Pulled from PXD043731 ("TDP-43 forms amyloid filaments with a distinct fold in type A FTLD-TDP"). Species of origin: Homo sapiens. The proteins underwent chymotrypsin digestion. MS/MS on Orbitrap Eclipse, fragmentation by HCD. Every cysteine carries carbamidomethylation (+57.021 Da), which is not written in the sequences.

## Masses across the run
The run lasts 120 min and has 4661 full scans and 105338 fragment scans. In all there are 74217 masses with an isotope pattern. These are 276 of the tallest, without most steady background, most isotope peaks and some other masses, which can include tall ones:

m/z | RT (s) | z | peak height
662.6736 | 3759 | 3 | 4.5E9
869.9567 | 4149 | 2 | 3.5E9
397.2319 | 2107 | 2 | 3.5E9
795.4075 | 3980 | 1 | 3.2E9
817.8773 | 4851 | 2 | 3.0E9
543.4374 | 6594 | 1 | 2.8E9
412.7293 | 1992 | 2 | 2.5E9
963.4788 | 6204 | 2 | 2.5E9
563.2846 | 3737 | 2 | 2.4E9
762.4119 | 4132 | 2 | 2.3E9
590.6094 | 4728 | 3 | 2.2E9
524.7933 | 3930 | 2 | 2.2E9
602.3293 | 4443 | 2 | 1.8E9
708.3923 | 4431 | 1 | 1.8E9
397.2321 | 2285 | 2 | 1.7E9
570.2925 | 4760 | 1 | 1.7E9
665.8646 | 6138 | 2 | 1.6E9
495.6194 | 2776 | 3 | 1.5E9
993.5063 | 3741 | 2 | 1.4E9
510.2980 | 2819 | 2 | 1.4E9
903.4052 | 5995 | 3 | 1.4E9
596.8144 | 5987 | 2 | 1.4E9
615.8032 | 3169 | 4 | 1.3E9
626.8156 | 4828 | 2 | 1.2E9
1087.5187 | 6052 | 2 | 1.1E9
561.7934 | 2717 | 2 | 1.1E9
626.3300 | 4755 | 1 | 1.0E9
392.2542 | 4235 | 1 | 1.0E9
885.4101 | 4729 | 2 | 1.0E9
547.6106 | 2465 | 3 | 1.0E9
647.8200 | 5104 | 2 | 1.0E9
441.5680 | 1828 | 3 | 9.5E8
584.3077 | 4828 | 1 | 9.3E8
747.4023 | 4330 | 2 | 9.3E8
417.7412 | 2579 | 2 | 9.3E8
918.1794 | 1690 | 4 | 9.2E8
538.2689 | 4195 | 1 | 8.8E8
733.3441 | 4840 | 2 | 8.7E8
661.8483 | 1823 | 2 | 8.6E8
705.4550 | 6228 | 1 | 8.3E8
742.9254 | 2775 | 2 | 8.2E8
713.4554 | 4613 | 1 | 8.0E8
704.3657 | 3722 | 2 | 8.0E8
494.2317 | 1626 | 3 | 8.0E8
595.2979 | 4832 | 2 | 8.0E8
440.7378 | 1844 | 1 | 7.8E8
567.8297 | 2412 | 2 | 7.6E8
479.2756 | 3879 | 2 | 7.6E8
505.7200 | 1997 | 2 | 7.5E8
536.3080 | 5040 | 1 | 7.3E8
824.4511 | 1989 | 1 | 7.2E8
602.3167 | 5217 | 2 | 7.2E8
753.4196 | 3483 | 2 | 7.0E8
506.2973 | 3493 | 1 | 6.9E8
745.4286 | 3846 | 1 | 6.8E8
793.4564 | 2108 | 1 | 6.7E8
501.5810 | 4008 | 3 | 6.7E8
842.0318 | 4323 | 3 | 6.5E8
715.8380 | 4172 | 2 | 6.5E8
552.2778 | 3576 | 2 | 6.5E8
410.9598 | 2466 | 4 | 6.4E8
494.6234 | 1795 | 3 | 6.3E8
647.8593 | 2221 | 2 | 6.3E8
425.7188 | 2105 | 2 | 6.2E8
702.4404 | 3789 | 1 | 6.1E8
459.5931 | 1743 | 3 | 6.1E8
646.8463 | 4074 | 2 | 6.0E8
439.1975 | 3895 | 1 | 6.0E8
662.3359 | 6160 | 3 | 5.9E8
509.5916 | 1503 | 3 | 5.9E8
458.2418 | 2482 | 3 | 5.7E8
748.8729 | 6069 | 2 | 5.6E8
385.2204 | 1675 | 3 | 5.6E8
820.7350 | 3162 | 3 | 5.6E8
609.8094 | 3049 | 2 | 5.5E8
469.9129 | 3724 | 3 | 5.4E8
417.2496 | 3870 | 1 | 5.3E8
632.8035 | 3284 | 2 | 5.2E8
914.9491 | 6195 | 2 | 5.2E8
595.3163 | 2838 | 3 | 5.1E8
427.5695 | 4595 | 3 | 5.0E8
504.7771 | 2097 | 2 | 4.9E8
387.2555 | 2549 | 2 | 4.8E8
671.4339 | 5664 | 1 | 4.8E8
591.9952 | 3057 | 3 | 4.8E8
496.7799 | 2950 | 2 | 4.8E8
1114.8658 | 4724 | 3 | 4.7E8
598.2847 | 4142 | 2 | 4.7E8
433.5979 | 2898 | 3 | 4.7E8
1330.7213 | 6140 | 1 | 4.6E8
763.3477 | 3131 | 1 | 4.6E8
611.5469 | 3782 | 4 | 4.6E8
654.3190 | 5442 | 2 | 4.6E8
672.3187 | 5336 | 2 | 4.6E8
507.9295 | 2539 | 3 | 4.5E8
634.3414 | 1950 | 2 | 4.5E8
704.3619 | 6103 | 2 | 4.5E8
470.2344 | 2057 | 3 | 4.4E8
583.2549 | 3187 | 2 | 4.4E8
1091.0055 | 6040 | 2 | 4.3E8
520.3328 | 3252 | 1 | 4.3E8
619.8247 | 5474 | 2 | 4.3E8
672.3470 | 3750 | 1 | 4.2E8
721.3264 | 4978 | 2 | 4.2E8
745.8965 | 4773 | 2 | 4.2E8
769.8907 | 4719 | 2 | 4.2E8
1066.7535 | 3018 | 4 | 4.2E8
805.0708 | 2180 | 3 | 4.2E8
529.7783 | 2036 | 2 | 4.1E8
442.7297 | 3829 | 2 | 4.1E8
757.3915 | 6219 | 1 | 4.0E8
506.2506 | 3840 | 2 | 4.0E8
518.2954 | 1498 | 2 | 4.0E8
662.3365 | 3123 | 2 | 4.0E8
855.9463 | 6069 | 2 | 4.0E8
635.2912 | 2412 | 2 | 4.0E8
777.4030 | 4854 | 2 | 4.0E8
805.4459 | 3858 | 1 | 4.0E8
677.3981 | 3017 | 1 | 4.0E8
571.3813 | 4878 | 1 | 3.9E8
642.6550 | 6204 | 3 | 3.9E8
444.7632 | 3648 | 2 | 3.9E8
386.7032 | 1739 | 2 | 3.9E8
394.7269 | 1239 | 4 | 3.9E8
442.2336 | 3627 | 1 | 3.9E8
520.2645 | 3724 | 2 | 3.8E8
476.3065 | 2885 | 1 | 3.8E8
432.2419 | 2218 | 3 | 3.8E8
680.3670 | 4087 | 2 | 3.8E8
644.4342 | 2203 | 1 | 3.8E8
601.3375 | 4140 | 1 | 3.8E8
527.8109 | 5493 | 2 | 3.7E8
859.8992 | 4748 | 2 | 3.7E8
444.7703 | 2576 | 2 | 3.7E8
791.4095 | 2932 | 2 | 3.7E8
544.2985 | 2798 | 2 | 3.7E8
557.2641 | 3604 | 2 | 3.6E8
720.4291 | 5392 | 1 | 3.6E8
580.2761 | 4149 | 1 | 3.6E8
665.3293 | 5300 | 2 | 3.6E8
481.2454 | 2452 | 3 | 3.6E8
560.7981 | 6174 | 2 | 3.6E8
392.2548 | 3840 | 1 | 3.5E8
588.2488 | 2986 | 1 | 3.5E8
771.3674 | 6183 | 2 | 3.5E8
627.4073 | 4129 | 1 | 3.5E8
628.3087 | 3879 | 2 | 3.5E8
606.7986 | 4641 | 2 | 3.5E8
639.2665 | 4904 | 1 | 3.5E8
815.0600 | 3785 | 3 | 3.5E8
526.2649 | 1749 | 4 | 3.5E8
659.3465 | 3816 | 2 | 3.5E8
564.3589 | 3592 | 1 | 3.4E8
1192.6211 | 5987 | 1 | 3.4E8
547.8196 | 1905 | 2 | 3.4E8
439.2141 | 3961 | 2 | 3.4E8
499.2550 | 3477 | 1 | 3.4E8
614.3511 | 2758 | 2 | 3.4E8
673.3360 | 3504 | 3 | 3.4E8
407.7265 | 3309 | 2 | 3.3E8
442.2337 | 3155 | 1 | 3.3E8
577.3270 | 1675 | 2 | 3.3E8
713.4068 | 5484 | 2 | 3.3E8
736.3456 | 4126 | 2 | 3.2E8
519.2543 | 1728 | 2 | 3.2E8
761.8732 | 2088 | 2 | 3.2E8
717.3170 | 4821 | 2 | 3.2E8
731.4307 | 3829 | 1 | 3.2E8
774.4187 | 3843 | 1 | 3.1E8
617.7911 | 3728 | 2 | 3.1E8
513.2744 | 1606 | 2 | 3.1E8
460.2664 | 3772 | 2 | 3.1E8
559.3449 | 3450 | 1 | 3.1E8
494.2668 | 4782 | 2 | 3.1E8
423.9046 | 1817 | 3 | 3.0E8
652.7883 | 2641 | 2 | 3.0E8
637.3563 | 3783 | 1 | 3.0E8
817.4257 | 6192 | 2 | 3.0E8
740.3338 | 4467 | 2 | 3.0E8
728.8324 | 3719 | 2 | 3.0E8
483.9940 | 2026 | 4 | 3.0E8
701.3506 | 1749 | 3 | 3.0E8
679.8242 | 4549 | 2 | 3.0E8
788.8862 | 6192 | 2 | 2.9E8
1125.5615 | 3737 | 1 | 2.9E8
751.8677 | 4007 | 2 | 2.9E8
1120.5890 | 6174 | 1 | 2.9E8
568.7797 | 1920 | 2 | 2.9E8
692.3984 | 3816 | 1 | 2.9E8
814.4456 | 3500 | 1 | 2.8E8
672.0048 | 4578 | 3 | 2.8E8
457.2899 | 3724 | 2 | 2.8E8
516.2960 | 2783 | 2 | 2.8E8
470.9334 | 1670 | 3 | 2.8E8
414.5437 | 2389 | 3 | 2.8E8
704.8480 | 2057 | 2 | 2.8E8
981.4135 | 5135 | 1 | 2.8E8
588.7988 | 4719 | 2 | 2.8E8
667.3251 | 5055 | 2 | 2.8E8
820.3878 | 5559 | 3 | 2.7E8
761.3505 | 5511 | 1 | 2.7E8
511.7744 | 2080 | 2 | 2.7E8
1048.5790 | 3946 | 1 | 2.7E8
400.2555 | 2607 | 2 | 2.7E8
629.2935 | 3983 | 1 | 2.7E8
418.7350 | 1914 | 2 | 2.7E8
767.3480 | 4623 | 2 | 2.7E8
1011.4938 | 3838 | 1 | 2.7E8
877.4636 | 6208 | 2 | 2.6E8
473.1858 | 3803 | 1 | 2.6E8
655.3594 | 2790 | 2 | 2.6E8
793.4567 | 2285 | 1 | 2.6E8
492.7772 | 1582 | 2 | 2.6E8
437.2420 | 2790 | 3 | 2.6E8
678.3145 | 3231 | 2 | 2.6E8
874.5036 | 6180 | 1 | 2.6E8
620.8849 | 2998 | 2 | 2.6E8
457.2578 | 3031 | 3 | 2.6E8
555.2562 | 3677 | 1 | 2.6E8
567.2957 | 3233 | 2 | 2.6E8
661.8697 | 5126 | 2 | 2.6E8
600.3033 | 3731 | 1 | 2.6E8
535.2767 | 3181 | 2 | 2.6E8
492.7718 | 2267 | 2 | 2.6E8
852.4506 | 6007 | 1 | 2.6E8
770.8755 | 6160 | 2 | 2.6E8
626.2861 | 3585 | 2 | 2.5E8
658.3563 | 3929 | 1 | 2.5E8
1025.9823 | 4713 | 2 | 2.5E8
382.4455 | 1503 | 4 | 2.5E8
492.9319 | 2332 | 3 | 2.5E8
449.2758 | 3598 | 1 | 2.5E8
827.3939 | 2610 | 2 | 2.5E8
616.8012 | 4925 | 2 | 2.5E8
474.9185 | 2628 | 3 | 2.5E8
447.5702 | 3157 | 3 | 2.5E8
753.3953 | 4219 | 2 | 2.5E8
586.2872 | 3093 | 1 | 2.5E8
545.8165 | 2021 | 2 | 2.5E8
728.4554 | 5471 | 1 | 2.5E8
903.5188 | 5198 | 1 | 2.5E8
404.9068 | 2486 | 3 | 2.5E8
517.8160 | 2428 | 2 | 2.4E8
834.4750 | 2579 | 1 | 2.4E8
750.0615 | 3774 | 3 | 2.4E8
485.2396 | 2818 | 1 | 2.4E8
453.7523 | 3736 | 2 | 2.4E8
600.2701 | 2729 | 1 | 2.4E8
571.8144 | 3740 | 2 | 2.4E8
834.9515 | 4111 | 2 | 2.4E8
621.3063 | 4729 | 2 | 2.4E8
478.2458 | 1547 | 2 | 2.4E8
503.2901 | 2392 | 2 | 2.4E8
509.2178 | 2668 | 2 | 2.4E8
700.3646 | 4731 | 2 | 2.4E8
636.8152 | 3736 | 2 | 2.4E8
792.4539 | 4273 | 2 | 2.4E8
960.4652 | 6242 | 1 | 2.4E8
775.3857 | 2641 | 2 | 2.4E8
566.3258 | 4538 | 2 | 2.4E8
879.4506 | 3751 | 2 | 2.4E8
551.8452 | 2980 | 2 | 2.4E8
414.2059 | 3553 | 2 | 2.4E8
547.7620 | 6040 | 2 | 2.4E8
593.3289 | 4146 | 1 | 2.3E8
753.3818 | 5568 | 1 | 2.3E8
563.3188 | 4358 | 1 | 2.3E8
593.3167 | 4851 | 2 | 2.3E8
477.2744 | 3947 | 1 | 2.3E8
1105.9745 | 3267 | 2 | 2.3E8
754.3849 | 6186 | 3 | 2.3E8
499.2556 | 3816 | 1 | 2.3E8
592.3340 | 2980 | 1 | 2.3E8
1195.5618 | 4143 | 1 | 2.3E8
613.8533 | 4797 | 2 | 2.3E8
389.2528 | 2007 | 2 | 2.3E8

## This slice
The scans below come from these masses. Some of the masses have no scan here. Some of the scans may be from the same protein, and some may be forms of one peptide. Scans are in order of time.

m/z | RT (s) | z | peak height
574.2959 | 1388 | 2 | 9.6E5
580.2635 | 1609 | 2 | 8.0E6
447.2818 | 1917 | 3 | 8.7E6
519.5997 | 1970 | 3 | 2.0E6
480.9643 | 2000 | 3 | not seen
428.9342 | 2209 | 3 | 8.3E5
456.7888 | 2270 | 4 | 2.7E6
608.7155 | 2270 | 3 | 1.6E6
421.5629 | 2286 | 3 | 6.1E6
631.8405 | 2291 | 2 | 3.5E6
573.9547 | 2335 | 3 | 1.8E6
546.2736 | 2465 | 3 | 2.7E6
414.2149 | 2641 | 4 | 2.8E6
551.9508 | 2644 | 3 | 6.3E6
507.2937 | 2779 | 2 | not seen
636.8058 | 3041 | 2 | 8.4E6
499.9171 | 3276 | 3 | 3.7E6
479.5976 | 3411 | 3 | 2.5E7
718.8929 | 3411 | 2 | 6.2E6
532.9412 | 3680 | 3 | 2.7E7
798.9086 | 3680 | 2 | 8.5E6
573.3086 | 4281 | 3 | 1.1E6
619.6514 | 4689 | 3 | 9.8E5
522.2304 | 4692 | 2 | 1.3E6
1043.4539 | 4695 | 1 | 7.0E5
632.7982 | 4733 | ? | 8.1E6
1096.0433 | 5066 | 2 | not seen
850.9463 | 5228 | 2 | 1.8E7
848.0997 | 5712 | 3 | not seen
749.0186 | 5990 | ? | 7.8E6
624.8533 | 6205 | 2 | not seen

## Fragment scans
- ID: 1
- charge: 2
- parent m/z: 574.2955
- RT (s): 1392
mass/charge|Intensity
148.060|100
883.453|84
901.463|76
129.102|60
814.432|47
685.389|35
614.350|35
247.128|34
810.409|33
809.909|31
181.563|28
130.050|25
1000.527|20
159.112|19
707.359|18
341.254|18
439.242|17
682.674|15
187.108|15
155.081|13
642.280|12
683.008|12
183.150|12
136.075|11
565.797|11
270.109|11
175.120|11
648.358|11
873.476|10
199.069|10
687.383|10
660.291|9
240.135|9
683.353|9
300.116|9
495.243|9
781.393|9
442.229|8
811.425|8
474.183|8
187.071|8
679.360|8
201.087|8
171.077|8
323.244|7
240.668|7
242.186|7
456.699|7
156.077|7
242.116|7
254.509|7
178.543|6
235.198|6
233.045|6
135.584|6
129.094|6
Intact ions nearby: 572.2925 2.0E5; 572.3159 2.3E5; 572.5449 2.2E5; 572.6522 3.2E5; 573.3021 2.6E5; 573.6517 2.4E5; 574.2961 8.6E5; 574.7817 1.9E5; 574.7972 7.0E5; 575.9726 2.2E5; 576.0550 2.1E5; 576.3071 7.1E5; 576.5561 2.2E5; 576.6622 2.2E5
Peptide call: KIVSGEAESVE - very strong, 99%
Source protein: Lon protease homolog, mitochondrial (LONP1, P36776)
Identified fragments: 130.050 -> y1-H2O; 148.060 -> y1; 159.112 -> int(VS-CO); 187.071 -> int(GE); 187.108 -> int(VS); 201.087 -> int(EA); 242.186 -> b2; 247.128 -> y2; 323.244 -> b3-H2O; 341.254 -> b3; 442.229 -> b9-H2O++; 614.350 -> b6; 685.389 -> b7; 814.432 -> b8; 883.453 -> b9-H2O; 901.463 -> b9; 1000.527 -> b10

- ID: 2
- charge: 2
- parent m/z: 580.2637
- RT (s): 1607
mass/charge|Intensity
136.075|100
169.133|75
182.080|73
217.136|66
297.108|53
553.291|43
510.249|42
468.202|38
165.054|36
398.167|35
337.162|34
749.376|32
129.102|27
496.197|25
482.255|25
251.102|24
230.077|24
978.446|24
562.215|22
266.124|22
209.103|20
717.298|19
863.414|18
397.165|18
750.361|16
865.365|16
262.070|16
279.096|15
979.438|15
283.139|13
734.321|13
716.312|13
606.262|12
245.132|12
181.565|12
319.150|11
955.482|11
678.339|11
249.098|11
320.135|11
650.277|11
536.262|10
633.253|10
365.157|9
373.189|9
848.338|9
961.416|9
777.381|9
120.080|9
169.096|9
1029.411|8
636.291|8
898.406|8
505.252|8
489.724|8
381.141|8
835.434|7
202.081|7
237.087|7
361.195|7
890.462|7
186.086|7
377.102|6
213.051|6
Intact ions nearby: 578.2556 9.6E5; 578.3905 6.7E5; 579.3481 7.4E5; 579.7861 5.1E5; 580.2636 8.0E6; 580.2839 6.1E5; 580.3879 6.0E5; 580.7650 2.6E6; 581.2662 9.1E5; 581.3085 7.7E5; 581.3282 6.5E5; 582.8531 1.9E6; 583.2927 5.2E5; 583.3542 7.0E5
Peptide call: LMQHAPANDY - very strong, 99%
Source protein: Lon protease homolog, mitochondrial (LONP1, P36776)
Identified fragments: 136.075 -> immonium Y; 169.096 -> int(AP); 182.080 -> y1; 186.086 -> int(AN); 202.081 -> int(ND-CO); 209.103 -> int(HA); 217.136 -> a2; 230.077 -> int(ND); 245.132 -> b2; 266.124 -> int(QH); 279.096 -> y2-H2O; 283.139 -> int(PAN); 297.108 -> y2; 337.162 -> int(QHA); 373.189 -> b3; 397.165 -> int(MQH); 398.167 -> int(PAND); 468.202 -> int(MQHA); 482.255 -> a4; 489.724 -> b9++; 510.249 -> b4; 562.215 -> y5-NH3; 633.253 -> y6-NH3; 650.277 -> y6; 678.339 -> b6; 749.376 -> b7; 863.414 -> b8; 961.416 -> b9-NH3; 978.446 -> b9; 1029.411 -> y9-NH3

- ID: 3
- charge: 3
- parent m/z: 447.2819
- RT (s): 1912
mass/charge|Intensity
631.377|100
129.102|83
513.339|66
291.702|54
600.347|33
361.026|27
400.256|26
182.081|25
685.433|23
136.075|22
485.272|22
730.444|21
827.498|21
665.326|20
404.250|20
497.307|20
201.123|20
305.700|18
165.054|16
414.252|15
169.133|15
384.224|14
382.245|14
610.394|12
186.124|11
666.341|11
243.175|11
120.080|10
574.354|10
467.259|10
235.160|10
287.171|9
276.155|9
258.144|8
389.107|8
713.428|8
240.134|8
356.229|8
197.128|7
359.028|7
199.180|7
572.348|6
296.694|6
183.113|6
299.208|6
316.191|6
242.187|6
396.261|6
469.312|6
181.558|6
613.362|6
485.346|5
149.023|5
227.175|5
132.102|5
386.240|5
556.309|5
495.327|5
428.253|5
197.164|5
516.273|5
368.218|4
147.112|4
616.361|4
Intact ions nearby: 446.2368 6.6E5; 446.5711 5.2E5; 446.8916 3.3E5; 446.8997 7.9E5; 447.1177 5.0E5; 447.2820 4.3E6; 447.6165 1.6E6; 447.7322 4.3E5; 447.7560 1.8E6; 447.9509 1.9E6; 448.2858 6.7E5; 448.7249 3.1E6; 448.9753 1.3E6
Peptide call: TGKILPVGGIKEK - very strong, 99%
Source protein: Lon protease homolog, mitochondrial (LONP1, P36776)
Identified fragments: 129.102 -> y1-H2O; 147.112 -> y1; 258.144 -> y2-H2O; 276.155 -> y2; 287.171 -> b3; 296.694 -> b6-H2O++; 299.208 -> int(GKI); 305.700 -> b6++; 316.191 -> y6++; 356.229 -> int(GGIK); 382.245 -> b4-H2O; 386.240 -> y3-H2O; 400.256 -> b4; 404.250 -> y3; 414.252 -> y8++; 428.253 -> int(GIKE); 485.346 -> a5; 495.327 -> b5-H2O; 513.339 -> b5; 574.354 -> y5; 610.394 -> b6; 613.362 -> y6-H2O; 631.377 -> y6; 730.444 -> y7; 827.498 -> y8

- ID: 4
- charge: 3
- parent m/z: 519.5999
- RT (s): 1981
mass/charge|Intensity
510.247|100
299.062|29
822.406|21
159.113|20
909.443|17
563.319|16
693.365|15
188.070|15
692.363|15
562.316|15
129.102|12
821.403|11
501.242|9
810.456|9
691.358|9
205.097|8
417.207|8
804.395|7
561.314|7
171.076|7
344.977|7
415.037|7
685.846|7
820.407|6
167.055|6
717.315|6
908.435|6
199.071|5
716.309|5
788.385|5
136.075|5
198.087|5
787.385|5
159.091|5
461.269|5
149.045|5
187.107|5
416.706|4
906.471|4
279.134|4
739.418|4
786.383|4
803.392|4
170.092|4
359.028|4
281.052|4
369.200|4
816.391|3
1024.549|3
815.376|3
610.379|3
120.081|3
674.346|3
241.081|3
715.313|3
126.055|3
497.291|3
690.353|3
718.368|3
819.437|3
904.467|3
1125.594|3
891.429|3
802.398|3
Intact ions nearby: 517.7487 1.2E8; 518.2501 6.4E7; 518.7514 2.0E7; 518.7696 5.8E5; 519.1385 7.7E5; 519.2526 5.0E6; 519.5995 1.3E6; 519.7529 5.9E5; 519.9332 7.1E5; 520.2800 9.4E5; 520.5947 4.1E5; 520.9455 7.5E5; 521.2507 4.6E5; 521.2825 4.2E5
Peptide call: SVGGMTDVAEIKGHR - strong, 90%
Source protein: Lon protease homolog, mitochondrial (LONP1, P36776)
Identified fragments: 159.113 -> a2; 187.107 -> b2; 369.200 -> y3; 497.291 -> y4; 610.379 -> y5; 685.846 -> y13++; 739.418 -> y6; 810.456 -> y7; 1024.549 -> y9; 1125.594 -> y10

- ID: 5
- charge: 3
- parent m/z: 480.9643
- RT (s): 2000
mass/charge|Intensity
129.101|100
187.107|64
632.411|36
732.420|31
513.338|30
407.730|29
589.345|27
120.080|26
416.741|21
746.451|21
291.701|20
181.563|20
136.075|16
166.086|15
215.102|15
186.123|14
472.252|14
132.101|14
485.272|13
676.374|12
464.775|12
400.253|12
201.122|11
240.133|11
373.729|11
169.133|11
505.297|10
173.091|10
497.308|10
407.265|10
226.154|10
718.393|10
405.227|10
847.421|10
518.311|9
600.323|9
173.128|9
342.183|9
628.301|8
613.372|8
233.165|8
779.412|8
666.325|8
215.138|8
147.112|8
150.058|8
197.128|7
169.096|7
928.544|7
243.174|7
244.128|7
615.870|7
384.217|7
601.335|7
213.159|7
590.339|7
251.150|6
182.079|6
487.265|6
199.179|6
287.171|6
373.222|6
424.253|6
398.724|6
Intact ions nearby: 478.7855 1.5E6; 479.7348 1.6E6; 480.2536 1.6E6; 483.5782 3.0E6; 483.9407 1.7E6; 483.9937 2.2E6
Compared with scan 3, this peptide measures about 101.05 Da heavier. Recurring here: scan 3's b3, b4 and b5. Moved by the same mass, divided by the ion's charge: that scan's y3 to 505.297 (y4 here), y6 to 732.420 (y7 here), y8 to 928.544 (y9 here), y8++ to 464.775 (y9++ here).
Peptide call: TGKILPVGGIKEKT - strong, 90%
Source protein: Lon protease homolog, mitochondrial (LONP1, P36776)
Identified fragments: 287.171 -> b3; 400.253 -> b4; 464.775 -> y9++; 505.297 -> y4; 513.338 -> b5; 732.420 -> y7; 928.544 -> y9

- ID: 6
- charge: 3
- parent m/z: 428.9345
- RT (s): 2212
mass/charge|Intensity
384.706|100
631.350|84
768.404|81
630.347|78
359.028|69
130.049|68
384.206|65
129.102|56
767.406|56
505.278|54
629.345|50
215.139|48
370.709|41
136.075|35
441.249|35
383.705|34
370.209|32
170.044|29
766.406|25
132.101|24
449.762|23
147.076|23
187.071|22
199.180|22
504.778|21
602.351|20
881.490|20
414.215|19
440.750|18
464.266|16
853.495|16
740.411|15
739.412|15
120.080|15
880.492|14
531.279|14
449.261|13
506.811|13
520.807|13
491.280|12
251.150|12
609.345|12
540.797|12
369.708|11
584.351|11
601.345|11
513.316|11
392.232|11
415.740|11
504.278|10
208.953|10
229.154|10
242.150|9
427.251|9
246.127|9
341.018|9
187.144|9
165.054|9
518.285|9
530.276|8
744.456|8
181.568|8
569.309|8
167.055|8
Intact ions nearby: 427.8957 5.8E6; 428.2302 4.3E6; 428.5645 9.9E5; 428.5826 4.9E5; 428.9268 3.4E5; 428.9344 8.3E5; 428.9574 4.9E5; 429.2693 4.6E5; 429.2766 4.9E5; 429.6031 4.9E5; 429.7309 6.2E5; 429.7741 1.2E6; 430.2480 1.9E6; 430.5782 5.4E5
Peptide call: KKTKTENPLIL - strong, 85%
Source protein: Lon protease homolog, mitochondrial (LONP1, P36776)
Identified fragments: 129.102 -> b2++; 132.101 -> y1; 415.740 -> b7++; 464.266 -> b8++; 520.807 -> b9++

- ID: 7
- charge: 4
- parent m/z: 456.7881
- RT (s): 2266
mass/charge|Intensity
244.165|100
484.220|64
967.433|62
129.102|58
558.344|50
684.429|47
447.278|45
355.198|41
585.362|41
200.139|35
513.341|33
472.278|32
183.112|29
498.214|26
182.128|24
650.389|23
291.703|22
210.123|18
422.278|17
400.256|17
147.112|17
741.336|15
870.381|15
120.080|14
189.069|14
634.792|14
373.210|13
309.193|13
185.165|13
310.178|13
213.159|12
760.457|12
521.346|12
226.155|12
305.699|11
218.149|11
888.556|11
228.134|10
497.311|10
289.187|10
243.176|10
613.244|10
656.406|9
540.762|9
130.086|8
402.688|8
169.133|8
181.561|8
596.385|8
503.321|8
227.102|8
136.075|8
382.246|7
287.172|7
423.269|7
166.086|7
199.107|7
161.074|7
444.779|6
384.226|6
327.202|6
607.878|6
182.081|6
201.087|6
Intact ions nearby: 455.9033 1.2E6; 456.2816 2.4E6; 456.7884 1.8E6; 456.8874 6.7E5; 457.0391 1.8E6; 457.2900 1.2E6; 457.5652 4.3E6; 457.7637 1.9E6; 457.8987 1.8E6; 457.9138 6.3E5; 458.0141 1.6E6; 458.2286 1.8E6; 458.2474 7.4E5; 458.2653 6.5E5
Relative to scan 5, the neutral mass is about 383.25 Da heavier. Recurring here: scan 5's b3, b4 and b5. Moved by the same mass, divided by the ion's charge: scan 5's y4 to 888.556 (y8 here), y9++ to 656.406 (y13++ here).
Peptide call: TGKILPVGGIKEKTIAAK - very strong, 99%
Source protein: Lon protease homolog, mitochondrial (LONP1, P36776)
Identified fragments: 129.102 -> y1-H2O; 130.086 -> y1-NH3; 147.112 -> y1; 200.139 -> y2-H2O; 218.149 -> y2; 287.172 -> b3; 289.187 -> y3; 305.699 -> b6++; 382.246 -> b4-H2O; 400.256 -> b4; 444.779 -> y8++; 503.321 -> y5; 513.341 -> b5; 558.344 -> y11++; 607.878 -> y12++; 656.406 -> y13++; 760.457 -> y7; 888.556 -> y8

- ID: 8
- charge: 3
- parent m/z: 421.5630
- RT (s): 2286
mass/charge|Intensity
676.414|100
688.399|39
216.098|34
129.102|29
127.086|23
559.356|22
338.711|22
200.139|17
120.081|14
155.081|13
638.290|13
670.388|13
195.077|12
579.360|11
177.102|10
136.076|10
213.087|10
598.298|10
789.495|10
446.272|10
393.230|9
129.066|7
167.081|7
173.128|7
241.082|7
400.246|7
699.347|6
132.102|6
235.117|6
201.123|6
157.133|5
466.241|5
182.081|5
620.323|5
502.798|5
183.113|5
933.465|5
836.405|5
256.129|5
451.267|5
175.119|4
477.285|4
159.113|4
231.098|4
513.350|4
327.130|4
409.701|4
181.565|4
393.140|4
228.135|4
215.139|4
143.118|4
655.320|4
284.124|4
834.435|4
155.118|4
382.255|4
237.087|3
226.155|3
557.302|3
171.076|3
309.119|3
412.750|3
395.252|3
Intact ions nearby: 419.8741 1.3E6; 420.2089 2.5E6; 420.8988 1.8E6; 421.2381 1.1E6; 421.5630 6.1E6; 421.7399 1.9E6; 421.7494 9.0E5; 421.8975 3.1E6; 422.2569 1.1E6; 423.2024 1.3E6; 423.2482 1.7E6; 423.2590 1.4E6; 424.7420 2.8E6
Peptide call: EETNIPKRLY - very strong, 99%
Source protein: Lon protease homolog, mitochondrial (LONP1, P36776)
Identified fragments: 136.076 -> immonium Y; 182.081 -> y1; 231.098 -> a2; 241.082 -> b2-H2O; 338.711 -> y5++; 382.255 -> int(PKR); 395.252 -> y6++; 451.267 -> y3; 502.798 -> y8++; 579.360 -> y4; 676.414 -> y5; 789.495 -> y6

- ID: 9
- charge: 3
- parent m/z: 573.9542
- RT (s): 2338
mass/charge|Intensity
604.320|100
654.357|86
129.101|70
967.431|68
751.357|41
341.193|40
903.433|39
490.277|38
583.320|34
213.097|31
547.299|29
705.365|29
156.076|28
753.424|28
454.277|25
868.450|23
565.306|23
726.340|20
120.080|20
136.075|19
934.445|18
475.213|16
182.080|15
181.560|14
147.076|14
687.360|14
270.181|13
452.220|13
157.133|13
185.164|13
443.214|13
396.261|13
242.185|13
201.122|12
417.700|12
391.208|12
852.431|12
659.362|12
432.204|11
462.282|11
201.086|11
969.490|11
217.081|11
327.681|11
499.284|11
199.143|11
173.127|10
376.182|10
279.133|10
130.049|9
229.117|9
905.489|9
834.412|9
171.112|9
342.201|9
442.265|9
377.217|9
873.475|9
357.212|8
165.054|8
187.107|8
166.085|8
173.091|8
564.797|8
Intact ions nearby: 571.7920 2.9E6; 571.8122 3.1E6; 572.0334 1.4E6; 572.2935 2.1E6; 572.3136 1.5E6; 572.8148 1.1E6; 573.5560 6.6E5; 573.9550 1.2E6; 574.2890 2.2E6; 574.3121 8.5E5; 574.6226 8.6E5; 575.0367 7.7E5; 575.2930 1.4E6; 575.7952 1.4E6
Peptide call: RFSVGGM[Oxidation]TDVAEIKGH - very strong, 99%
Source protein: Lon protease homolog, mitochondrial (LONP1, P36776)
Identified fragments: 120.080 -> immonium F; 156.076 -> y1; 171.112 -> int(VA); 173.091 -> int(AE-CO); 187.107 -> int(SV); 201.086 -> int(AE); 213.097 -> y2; 217.081 -> int(TD); 242.185 -> int(IK); 327.681 -> y6++; 341.193 -> y3; 376.182 -> b7++; 377.217 -> y7++; 391.208 -> b3; 417.700 -> b8-H2O++; 442.265 -> int(AEIK); 454.277 -> y4; 462.282 -> a4; 475.213 -> b9-H2O++; 490.277 -> b4; 547.299 -> b5; 565.306 -> y5-H2O; 583.320 -> y5; 604.320 -> b6; 654.357 -> y6; 687.360 -> b7-CH4SO; 751.357 -> b7; 753.424 -> y7; 868.450 -> y8; 903.433 -> b9-CH4SO; 967.431 -> b9; 969.490 -> y9

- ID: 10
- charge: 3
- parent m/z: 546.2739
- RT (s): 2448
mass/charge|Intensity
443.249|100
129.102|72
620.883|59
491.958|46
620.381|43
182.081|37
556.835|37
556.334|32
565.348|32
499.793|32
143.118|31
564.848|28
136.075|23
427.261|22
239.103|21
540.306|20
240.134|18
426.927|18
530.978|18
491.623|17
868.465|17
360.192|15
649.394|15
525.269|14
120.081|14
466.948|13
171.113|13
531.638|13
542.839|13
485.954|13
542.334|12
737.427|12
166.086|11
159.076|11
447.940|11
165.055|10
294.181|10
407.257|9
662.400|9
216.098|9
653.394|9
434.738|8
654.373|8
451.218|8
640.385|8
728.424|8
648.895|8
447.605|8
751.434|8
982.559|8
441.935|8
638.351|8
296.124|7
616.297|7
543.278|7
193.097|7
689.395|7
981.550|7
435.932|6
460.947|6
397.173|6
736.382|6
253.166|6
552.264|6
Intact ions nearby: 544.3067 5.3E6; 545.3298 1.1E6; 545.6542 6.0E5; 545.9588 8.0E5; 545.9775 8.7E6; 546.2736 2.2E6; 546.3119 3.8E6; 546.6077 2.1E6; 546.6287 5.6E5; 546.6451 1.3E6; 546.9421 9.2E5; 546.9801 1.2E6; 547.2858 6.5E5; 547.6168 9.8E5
Peptide call: GLEKDDKDAIEEKF - strong, 90%
Source protein: Lon protease homolog, mitochondrial (LONP1, P36776)
Identified fragments: 120.081 -> immonium F; 143.118 -> a2; 166.086 -> y1; 171.113 -> b2; 294.181 -> y2; 451.218 -> b8++; 525.269 -> b5-H2O; 543.278 -> b5; 552.264 -> y4; 736.382 -> y6
Looks chimeric with: IRGRTSVDIIKTGGY, 3+, precursor 545.98. Ions: 182.081 -> y1; 239.103 -> y2; 296.124 -> y3; 397.173 -> y4; 638.351 -> y6; 751.434 -> y7

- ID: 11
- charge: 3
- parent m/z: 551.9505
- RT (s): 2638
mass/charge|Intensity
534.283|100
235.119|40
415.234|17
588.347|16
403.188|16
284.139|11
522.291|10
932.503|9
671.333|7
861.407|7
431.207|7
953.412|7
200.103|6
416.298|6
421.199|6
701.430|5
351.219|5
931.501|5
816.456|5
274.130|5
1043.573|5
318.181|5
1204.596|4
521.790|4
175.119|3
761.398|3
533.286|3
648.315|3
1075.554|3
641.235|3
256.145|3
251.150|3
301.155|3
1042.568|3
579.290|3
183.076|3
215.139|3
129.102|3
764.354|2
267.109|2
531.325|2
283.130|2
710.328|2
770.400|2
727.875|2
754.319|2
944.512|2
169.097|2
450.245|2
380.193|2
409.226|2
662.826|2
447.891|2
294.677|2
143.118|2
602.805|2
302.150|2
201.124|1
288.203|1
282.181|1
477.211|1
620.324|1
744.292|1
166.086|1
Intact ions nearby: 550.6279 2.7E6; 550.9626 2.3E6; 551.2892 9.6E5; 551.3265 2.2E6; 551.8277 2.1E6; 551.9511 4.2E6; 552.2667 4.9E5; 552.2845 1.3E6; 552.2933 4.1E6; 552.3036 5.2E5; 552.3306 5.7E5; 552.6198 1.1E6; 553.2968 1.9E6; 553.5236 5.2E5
Peptide call: AQIHEMQDLGDKLR - very strong, 99%
Source protein: Lon protease homolog, mitochondrial (LONP1, P36776)
Identified fragments: 175.119 -> y1; 183.076 -> b2-NH3; 200.103 -> b2; 288.203 -> y2; 294.677 -> y5++; 351.219 -> y6++; 380.193 -> int(IHE); 416.298 -> y3; 447.891 -> y11+++; 450.245 -> b4; 477.211 -> b8++; 531.325 -> y4; 579.290 -> b5; 588.347 -> y5; 602.805 -> y10++; 662.826 -> y11-NH3++; 671.333 -> y11++; 701.430 -> y6; 710.328 -> b6; 727.875 -> y12++; 816.456 -> y7; 944.512 -> y8; 953.412 -> b8; 1075.554 -> y9; 1204.596 -> y10

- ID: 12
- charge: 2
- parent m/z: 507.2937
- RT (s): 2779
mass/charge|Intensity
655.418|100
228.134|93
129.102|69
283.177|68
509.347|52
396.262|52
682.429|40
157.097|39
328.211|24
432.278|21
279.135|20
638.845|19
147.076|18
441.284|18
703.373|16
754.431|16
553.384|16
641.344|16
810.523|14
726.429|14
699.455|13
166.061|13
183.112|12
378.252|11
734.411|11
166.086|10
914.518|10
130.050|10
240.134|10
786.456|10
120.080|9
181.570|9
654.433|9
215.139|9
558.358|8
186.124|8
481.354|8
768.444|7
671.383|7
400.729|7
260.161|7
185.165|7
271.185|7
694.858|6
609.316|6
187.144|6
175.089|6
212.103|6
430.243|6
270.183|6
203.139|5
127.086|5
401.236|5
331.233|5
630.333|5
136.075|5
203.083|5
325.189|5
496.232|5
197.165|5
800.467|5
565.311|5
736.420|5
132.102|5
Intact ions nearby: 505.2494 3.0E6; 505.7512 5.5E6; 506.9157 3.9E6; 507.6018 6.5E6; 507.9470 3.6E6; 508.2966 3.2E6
Peptide call: VGAMPGKIIQ - very strong, 99%
Source protein: Lon protease homolog, mitochondrial (LONP1, P36776)
Identified fragments: 129.102 -> a2; 130.050 -> y1-NH3; 147.076 -> y1; 157.097 -> b2; 175.089 -> int(AM-CO); 186.124 -> int(GK); 203.083 -> int(AM); 228.134 -> b3; 260.161 -> y2; 283.177 -> int(PGK); 328.211 -> y6++; 396.262 -> int(PGKI); 509.347 -> int(PGKII); 558.358 -> y5; 641.344 -> b7; 655.418 -> y6; 736.420 -> b8-H2O; 754.431 -> b8; 786.456 -> y7; 914.518 -> y9

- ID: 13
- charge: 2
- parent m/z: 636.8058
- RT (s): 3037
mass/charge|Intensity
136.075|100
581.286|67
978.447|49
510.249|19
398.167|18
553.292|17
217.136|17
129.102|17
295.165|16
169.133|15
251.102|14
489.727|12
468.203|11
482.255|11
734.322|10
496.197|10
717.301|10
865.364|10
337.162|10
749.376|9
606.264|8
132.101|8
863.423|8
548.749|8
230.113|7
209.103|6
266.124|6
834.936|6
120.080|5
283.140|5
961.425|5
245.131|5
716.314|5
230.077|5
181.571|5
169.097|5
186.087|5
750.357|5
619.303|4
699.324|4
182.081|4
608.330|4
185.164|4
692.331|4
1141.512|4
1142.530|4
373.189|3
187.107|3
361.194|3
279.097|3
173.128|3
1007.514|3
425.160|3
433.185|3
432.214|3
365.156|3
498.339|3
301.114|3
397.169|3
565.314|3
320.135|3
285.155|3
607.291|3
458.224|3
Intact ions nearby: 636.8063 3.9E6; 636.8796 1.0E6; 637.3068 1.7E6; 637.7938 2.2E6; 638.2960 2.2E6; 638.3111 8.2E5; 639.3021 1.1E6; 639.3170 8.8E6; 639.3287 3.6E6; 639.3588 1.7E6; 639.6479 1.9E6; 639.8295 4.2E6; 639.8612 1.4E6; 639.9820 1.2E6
Relative to scan 2, this peptide measures about 113.08 Da heavier. The peaks in common include that scan's b2, b3, b4, b7, b8, b9 and b9++. Shifted by that mass: that scan's y1 to 295.165 (y2 here).
Peptide call: LMQHAPANDYL - very strong, 99%
Source protein: Lon protease homolog, mitochondrial (LONP1, P36776)
Identified fragments: 132.101 -> y1; 136.075 -> immonium Y; 169.097 -> int(AP); 186.087 -> int(AN); 209.103 -> int(HA); 217.136 -> a2; 230.077 -> int(ND); 245.131 -> b2; 251.102 -> int(DY-CO); 266.124 -> int(QH); 279.097 -> int(DY); 283.140 -> int(PAN); 295.165 -> y2; 301.114 -> int(AND); 337.162 -> int(QHA); 373.189 -> b3; 397.169 -> int(MQH); 398.167 -> int(PAND); 432.214 -> b8++; 468.203 -> int(MQHA); 482.255 -> a4; 489.727 -> b9++; 510.249 -> b4; 553.292 -> a5; 581.286 -> b5; 692.331 -> y6; 749.376 -> b7; 863.423 -> b8; 961.425 -> b9-NH3; 978.447 -> b9; 1141.512 -> b10

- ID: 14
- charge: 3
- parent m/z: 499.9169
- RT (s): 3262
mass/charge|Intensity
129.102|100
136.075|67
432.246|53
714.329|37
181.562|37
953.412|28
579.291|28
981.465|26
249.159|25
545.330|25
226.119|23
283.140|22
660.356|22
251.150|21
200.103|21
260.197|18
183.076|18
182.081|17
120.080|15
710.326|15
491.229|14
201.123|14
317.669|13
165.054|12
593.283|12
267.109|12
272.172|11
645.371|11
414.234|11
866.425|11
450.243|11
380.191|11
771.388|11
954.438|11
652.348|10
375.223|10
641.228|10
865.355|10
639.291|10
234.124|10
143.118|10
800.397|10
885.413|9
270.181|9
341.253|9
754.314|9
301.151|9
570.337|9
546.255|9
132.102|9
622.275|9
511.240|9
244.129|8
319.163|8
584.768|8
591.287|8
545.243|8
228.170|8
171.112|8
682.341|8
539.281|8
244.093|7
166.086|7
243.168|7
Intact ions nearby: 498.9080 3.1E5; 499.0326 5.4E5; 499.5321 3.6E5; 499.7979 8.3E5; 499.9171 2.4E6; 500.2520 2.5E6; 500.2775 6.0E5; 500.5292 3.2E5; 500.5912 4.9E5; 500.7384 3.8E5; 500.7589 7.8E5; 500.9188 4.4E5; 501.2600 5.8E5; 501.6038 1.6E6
Relative to scan 11, this peptide measures about 156.10 Da lighter. Recurring here: scan 11's b2, b4, b5, b6 and b8. Moved by the same mass: scan 11's y2 to 132.102 (y1 here), y3 to 260.197 (y2 here), y4 to 375.223 (y3 here), y5 to 432.246 (y4 here), y6 to 545.330 (y5 here).
Peptide call: AQIHEMQDLGDKL - very strong, 99%
Source protein: Lon protease homolog, mitochondrial (LONP1, P36776)
Identified fragments: 132.102 -> y1; 183.076 -> b2-NH3; 200.103 -> b2; 243.168 -> y2-NH3; 260.197 -> y2; 301.151 -> int(GDK); 375.223 -> y3; 380.191 -> int(IHE); 414.234 -> y4-H2O; 432.246 -> y4; 450.243 -> b4; 545.330 -> y5; 579.291 -> b5; 584.768 -> y10-NH3++; 593.283 -> y10++; 660.356 -> y6; 710.326 -> b6; 771.388 -> y7-NH3; 953.412 -> b8

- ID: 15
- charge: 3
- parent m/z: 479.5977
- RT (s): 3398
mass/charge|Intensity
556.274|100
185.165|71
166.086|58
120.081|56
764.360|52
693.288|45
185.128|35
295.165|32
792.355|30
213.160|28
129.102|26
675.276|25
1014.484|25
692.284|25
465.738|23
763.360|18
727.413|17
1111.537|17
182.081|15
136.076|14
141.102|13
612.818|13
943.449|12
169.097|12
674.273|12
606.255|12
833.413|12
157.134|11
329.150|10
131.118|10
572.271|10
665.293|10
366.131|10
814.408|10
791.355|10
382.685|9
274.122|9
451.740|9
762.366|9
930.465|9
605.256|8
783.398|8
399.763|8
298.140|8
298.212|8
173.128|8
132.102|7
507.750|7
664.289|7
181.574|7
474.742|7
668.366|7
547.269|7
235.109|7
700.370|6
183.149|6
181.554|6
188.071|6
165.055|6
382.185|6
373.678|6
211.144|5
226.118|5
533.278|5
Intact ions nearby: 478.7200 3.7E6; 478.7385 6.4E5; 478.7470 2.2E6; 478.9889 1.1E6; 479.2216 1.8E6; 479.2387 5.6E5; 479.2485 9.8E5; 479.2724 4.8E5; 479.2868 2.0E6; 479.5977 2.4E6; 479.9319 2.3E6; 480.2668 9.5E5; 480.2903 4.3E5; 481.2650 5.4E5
Peptide call: IVLPAENKKDFY - very strong, 99%
Source protein: Lon protease homolog, mitochondrial (LONP1, P36776)
Identified fragments: 120.081 -> immonium F; 136.076 -> immonium Y; 182.081 -> y1; 185.165 -> a2; 213.160 -> b2; 298.140 -> int(PAE); 329.150 -> y2; 507.750 -> y8++; 547.269 -> y9-H2O++; 556.274 -> y9++; 572.271 -> y4; 612.818 -> y10++; 700.370 -> y5; 814.408 -> y6; 943.449 -> y7; 1014.484 -> y8; 1111.537 -> y9

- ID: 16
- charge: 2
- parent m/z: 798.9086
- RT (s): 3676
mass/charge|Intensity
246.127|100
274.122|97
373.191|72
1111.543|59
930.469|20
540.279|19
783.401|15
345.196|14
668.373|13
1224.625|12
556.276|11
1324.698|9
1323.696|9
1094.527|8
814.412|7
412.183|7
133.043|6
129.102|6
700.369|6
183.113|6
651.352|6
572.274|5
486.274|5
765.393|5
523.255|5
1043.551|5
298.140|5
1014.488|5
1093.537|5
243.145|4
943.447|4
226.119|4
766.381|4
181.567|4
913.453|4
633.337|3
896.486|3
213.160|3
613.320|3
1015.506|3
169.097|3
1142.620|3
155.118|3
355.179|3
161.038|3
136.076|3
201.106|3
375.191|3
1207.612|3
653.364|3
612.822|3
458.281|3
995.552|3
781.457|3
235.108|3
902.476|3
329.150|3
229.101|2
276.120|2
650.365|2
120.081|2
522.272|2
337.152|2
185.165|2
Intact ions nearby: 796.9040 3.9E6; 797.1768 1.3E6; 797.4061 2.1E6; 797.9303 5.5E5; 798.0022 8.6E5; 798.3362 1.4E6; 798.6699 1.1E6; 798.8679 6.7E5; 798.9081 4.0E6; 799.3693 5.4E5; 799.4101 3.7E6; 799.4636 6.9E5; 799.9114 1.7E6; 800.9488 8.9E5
Compared with scan 15, this peptide measures about 160.03 Da heavier. The peaks in common include scan 15's y4, y5, y6, y7, y8, y9, y9++ and y10++. Moved by the same mass: scan 15's b2 to 373.191 (b3 here).
Peptide call: CIVLPAENKKDFY - very strong, 99%
Source protein: Lon protease homolog, mitochondrial (LONP1, P36776)
Identified fragments: 120.081 -> immonium F; 133.043 -> a1; 136.076 -> immonium Y; 169.097 -> int(PA); 185.165 -> int(IV-CO); 213.160 -> int(IV); 243.145 -> int(NK); 246.127 -> a2; 274.122 -> b2; 298.140 -> int(PAE); 329.150 -> y2; 345.196 -> a3; 355.179 -> b3-H2O; 373.191 -> b3; 412.183 -> int(PAEN); 458.281 -> a4; 486.274 -> b4; 540.279 -> int(PAENK); 556.276 -> y9++; 572.274 -> y4; 612.822 -> y10++; 613.320 -> y10++ iso1; 668.373 -> int(PAENKK); 700.369 -> y5; 765.393 -> b7-H2O; 783.401 -> b7; 814.412 -> y6; 943.447 -> y7; 1014.488 -> y8; 1093.537 -> y9-H2O; 1094.527 -> y9-NH3; 1111.543 -> y9; 1207.612 -> y10-NH3; 1224.625 -> y10; 1323.696 -> y11; 1324.698 -> y11 iso1

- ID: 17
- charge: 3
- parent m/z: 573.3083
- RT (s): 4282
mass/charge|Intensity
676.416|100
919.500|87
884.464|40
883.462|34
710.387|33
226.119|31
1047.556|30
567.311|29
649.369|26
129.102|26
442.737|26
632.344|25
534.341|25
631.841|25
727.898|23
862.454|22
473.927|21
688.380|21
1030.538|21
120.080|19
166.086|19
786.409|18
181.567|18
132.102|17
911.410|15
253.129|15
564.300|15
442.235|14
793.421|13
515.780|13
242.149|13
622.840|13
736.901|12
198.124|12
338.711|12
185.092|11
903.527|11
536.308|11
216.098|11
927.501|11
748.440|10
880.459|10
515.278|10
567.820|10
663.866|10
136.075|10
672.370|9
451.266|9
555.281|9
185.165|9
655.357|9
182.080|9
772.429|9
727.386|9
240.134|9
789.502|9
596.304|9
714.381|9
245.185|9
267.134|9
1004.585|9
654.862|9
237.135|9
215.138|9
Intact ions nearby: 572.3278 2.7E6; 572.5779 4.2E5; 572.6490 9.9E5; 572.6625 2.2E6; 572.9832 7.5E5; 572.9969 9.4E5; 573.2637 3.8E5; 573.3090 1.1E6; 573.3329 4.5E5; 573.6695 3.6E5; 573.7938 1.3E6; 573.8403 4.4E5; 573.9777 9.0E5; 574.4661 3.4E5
Against scan 8, the neutral mass is about 455.24 Da heavier. The peaks in common include that scan's y1, y3, y5, y5++ and y6.
Peptide call: QDVLEETNIPKRLY - very strong, 99%
Source protein: Lon protease homolog, mitochondrial (LONP1, P36776)
Identified fragments: 136.075 -> immonium Y; 182.080 -> y1; 216.098 -> a2; 338.711 -> y5++; 451.266 -> y3; 567.311 -> y9++; 622.840 -> y10-H2O++; 631.841 -> y10++; 632.344 -> y10++ iso1; 676.416 -> y5; 688.380 -> y11++; 786.409 -> y13-H2O++; 789.502 -> y6; 903.527 -> y7; 911.410 -> b8-H2O; 1004.585 -> y8

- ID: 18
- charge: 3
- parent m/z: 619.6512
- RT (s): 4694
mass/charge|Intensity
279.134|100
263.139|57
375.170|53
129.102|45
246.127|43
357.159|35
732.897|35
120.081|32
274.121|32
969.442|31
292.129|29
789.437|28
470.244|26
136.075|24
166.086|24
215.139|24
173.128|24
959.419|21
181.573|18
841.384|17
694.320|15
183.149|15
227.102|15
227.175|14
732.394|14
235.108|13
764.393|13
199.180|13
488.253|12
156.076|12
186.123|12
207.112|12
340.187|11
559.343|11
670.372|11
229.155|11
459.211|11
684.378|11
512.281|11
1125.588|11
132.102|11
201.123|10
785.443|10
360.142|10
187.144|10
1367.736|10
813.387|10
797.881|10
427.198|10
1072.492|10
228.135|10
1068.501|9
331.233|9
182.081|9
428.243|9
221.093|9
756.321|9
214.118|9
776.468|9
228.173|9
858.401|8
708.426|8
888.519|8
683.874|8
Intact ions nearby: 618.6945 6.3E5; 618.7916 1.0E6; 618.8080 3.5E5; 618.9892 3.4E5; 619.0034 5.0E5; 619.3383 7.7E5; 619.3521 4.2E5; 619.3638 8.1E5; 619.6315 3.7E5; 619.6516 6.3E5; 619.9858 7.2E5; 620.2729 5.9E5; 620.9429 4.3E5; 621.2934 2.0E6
Peptide call: NVVHEDFQVTEEVKAL - very strong, 99%
Source protein: Lon protease homolog, mitochondrial (LONP1, P36776)
Identified fragments: 120.081 -> immonium F; 132.102 -> y1; 186.123 -> a2; 214.118 -> b2; 331.233 -> y3; 559.343 -> y5; 670.372 -> y6-H2O; 694.320 -> b6; 789.437 -> y7; 813.387 -> a7; 841.384 -> b7; 888.519 -> y8; 969.442 -> b8; 1068.501 -> b9

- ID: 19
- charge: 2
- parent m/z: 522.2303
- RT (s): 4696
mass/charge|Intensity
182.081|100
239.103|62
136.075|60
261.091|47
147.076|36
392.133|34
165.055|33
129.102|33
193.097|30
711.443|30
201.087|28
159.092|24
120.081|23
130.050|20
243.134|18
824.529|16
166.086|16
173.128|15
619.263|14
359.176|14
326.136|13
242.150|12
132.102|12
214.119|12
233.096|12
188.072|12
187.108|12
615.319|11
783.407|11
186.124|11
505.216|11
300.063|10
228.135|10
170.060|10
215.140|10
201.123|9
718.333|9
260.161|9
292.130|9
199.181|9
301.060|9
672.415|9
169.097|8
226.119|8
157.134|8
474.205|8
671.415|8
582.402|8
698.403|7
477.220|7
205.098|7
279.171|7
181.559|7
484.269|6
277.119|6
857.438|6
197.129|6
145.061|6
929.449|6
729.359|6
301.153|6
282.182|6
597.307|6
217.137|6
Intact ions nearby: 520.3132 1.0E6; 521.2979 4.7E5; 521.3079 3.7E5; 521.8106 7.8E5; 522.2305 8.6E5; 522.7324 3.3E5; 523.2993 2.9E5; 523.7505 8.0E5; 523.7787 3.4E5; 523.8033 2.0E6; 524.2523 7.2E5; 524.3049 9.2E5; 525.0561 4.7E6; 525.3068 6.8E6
Peptide call: MEMINVSGY - very strong, 99%
Source protein: Lon protease homolog, mitochondrial (LONP1, P36776)
Identified fragments: 136.075 -> immonium Y; 182.081 -> y1; 233.096 -> a2; 239.103 -> y2; 261.091 -> b2; 301.153 -> int(NVS); 326.136 -> y3; 359.176 -> int(MIN); 392.133 -> b3; 477.220 -> a4; 505.216 -> b4; 619.263 -> b5; 718.333 -> b6

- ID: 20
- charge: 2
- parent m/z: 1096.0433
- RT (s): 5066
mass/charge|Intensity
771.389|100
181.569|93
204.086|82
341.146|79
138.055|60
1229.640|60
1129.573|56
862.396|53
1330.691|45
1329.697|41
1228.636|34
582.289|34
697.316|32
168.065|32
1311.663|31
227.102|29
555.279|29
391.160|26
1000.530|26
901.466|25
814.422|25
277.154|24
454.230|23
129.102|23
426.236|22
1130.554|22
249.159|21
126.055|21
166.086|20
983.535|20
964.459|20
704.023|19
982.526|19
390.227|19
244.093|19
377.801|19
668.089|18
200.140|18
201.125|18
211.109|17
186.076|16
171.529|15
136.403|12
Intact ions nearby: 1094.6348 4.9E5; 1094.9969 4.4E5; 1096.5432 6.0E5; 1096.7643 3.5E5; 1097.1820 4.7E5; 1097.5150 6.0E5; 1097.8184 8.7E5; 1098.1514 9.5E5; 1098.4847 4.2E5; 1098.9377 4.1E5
Compared with scan 1, this peptide measures about 1043.50 Da heavier. The peaks in common include scan 1's b8, b9 and b10.
Peptide call: KIVSGEAESVEVTPENLQDF - strong, 90%
Source protein: Lon protease homolog, mitochondrial (LONP1, P36776)
Identified fragments: 166.086 -> y1; 341.146 -> int(PEN); 391.160 -> y3-H2O; 454.230 -> int(PENL); 582.289 -> int(PENLQ); 697.316 -> int(PENLQD); 814.422 -> b8; 862.396 -> y7; 901.466 -> b9; 982.526 -> b10-H2O; 983.535 -> b10-H2O iso1; 1000.530 -> b10; 1129.573 -> b11; 1228.636 -> b12; 1311.663 -> b13-H2O; 1329.697 -> b13; 1330.691 -> b13 iso1

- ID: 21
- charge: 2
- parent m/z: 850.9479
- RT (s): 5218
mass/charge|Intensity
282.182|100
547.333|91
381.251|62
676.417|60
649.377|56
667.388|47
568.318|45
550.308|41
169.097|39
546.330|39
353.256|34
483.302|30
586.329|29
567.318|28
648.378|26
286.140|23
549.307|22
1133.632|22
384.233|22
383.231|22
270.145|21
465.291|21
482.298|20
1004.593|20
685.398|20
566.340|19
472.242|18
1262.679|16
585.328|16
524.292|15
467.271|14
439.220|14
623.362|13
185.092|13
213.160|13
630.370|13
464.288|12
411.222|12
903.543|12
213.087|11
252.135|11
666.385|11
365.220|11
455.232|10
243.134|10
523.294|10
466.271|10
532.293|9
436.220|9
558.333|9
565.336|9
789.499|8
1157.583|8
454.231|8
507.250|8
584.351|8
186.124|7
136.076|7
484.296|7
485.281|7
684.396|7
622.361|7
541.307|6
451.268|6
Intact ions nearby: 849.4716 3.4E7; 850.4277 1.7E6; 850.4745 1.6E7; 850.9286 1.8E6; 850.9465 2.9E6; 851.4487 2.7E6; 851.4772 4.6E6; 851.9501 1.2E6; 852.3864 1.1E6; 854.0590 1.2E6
Relative to scan 17, this peptide measures about 17.02 Da lighter. Recurring here: that scan's y3, y5, y6, y7, y8 and y9++.
Peptide call: [Gln->pyro-Glu]-QDVLEETNIPKRLY - strong, 90%
Source protein: Lon protease homolog, mitochondrial (LONP1, P36776)
Identified fragments: 136.076 -> immonium Y; 411.222 -> a4; 439.220 -> b4; 451.268 -> y3; 567.318 -> y9++; 676.417 -> y5; 789.499 -> y6; 903.543 -> y7; 1004.593 -> y8; 1133.632 -> y9; 1262.679 -> y10

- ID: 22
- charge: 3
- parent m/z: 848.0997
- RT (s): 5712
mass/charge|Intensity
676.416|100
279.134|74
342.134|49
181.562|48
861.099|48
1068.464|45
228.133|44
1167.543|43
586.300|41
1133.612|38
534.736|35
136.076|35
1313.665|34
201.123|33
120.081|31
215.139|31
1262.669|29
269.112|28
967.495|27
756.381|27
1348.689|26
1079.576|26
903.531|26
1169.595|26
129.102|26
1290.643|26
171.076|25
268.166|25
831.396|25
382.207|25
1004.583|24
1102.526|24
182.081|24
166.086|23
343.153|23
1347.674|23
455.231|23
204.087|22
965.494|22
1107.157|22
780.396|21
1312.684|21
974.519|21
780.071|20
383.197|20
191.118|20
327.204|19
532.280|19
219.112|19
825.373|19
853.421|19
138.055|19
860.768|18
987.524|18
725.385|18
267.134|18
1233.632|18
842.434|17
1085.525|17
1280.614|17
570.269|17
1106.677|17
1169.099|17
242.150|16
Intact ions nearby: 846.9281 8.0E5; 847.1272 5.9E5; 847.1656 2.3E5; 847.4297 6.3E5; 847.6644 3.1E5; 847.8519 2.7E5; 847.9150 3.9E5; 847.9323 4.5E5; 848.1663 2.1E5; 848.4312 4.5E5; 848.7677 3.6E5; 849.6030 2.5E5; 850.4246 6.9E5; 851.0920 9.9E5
Against scan 17, this peptide measures about 824.37 Da heavier. The peaks in common include scan 17's y1, y5, y7 and y8.
Peptide call: TGAESHELQDVLEETNIPKRLY - strong, 90%
Source protein: Lon protease homolog, mitochondrial (LONP1, P36776)
Identified fragments: 136.076 -> immonium Y; 182.081 -> y1; 534.736 -> b10++; 676.416 -> y5; 825.373 -> b8; 842.434 -> precursor-NH3+++; 903.531 -> y7; 1004.583 -> y8; 1068.464 -> b10; 1133.612 -> y9; 1167.543 -> b11; 1262.669 -> y10; 1280.614 -> b12

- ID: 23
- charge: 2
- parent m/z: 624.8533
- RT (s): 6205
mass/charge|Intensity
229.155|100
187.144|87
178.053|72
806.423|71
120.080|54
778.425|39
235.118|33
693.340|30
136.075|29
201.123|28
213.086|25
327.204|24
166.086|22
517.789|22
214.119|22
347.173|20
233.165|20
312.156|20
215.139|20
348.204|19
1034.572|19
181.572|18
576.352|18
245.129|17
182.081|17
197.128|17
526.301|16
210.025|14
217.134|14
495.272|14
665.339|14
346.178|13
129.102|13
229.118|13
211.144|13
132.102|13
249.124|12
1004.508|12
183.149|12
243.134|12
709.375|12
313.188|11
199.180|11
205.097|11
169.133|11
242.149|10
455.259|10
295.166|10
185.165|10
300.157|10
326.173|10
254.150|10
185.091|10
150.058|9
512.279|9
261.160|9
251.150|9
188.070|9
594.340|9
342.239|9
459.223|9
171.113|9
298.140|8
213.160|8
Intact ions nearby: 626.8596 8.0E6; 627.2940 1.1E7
Peptide call: TIPDVFPHLPL - very strong, 99%
Source protein: Lon protease homolog, mitochondrial (LONP1, P36776)
Identified fragments: 120.080 -> immonium F; 132.102 -> y1; 187.144 -> a2; 197.128 -> b2-H2O; 211.144 -> y2-H2O; 215.139 -> b2; 229.155 -> y2; 312.156 -> int(PDV); 326.173 -> int(IPD); 342.239 -> y3; 348.204 -> int(PHL); 459.223 -> int(PDVF); 495.272 -> int(FPHL); 517.789 -> y9++; 576.352 -> y5; 693.340 -> int(PDVFPH); 1034.572 -> y9

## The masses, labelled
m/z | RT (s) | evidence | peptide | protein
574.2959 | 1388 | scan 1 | KIVSGEAESVE | LONP1
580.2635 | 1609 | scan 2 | LMQHAPANDY | LONP1
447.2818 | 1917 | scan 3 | TGKILPVGGIKEK | LONP1
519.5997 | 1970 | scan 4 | SVGGMTDVAEIKGHR | LONP1
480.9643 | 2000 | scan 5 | TGKILPVGGIKEKT | LONP1
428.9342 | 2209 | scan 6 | KKTKTENPLIL | LONP1
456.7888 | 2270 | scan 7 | TGKILPVGGIKEKTIAAK | LONP1
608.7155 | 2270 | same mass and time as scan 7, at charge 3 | TGKILPVGGIKEKTIAAK | LONP1
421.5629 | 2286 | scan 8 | EETNIPKRLY | LONP1
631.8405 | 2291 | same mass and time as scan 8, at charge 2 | EETNIPKRLY | LONP1
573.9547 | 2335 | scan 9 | RFSVGGM[Oxidation]TDVAEIKGH | LONP1
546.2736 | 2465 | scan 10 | GLEKDDKDAIEEKF | LONP1
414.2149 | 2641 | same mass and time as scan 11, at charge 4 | AQIHEMQDLGDKLR | LONP1
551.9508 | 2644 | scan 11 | AQIHEMQDLGDKLR | LONP1
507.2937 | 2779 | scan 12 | VGAMPGKIIQ | LONP1
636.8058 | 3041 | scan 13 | LMQHAPANDYL | LONP1
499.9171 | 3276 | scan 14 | AQIHEMQDLGDKL | LONP1
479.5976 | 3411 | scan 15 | IVLPAENKKDFY | LONP1
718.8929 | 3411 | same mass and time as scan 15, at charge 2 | IVLPAENKKDFY | LONP1
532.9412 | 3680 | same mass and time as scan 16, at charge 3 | CIVLPAENKKDFY | LONP1
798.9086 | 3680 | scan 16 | CIVLPAENKKDFY | LONP1
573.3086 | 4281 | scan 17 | QDVLEETNIPKRLY | LONP1
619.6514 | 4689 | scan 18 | NVVHEDFQVTEEVKAL | LONP1
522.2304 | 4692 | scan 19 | MEMINVSGY | LONP1
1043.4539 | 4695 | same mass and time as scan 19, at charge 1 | MEMINVSGY | LONP1
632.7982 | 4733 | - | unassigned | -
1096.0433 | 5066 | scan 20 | KIVSGEAESVEVTPENLQDF | LONP1
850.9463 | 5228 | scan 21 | [Gln->pyro-Glu]-QDVLEETNIPKRLY | LONP1
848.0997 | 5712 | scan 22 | TGAESHELQDVLEETNIPKRLY | LONP1
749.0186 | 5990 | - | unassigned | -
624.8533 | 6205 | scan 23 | TIPDVFPHLPL | LONP1

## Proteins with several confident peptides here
- Scans 1, 2, 3, 4, 5, 6, 7, 8, 9, 10, 11, 12, 13, 14, 15, 16, 17, 18, 19, 20, 21, 22 and 23: 22 peptides of Lon protease homolog, mitochondrial (LONP1, P36776). These scans cover residues 116-126, 192-205, 277-292, 339-360, 408-421, 546-562, 566-575, 578-588, 653-661, 726-745, 825-835, 886-903 and 909-921 of its 959 residues.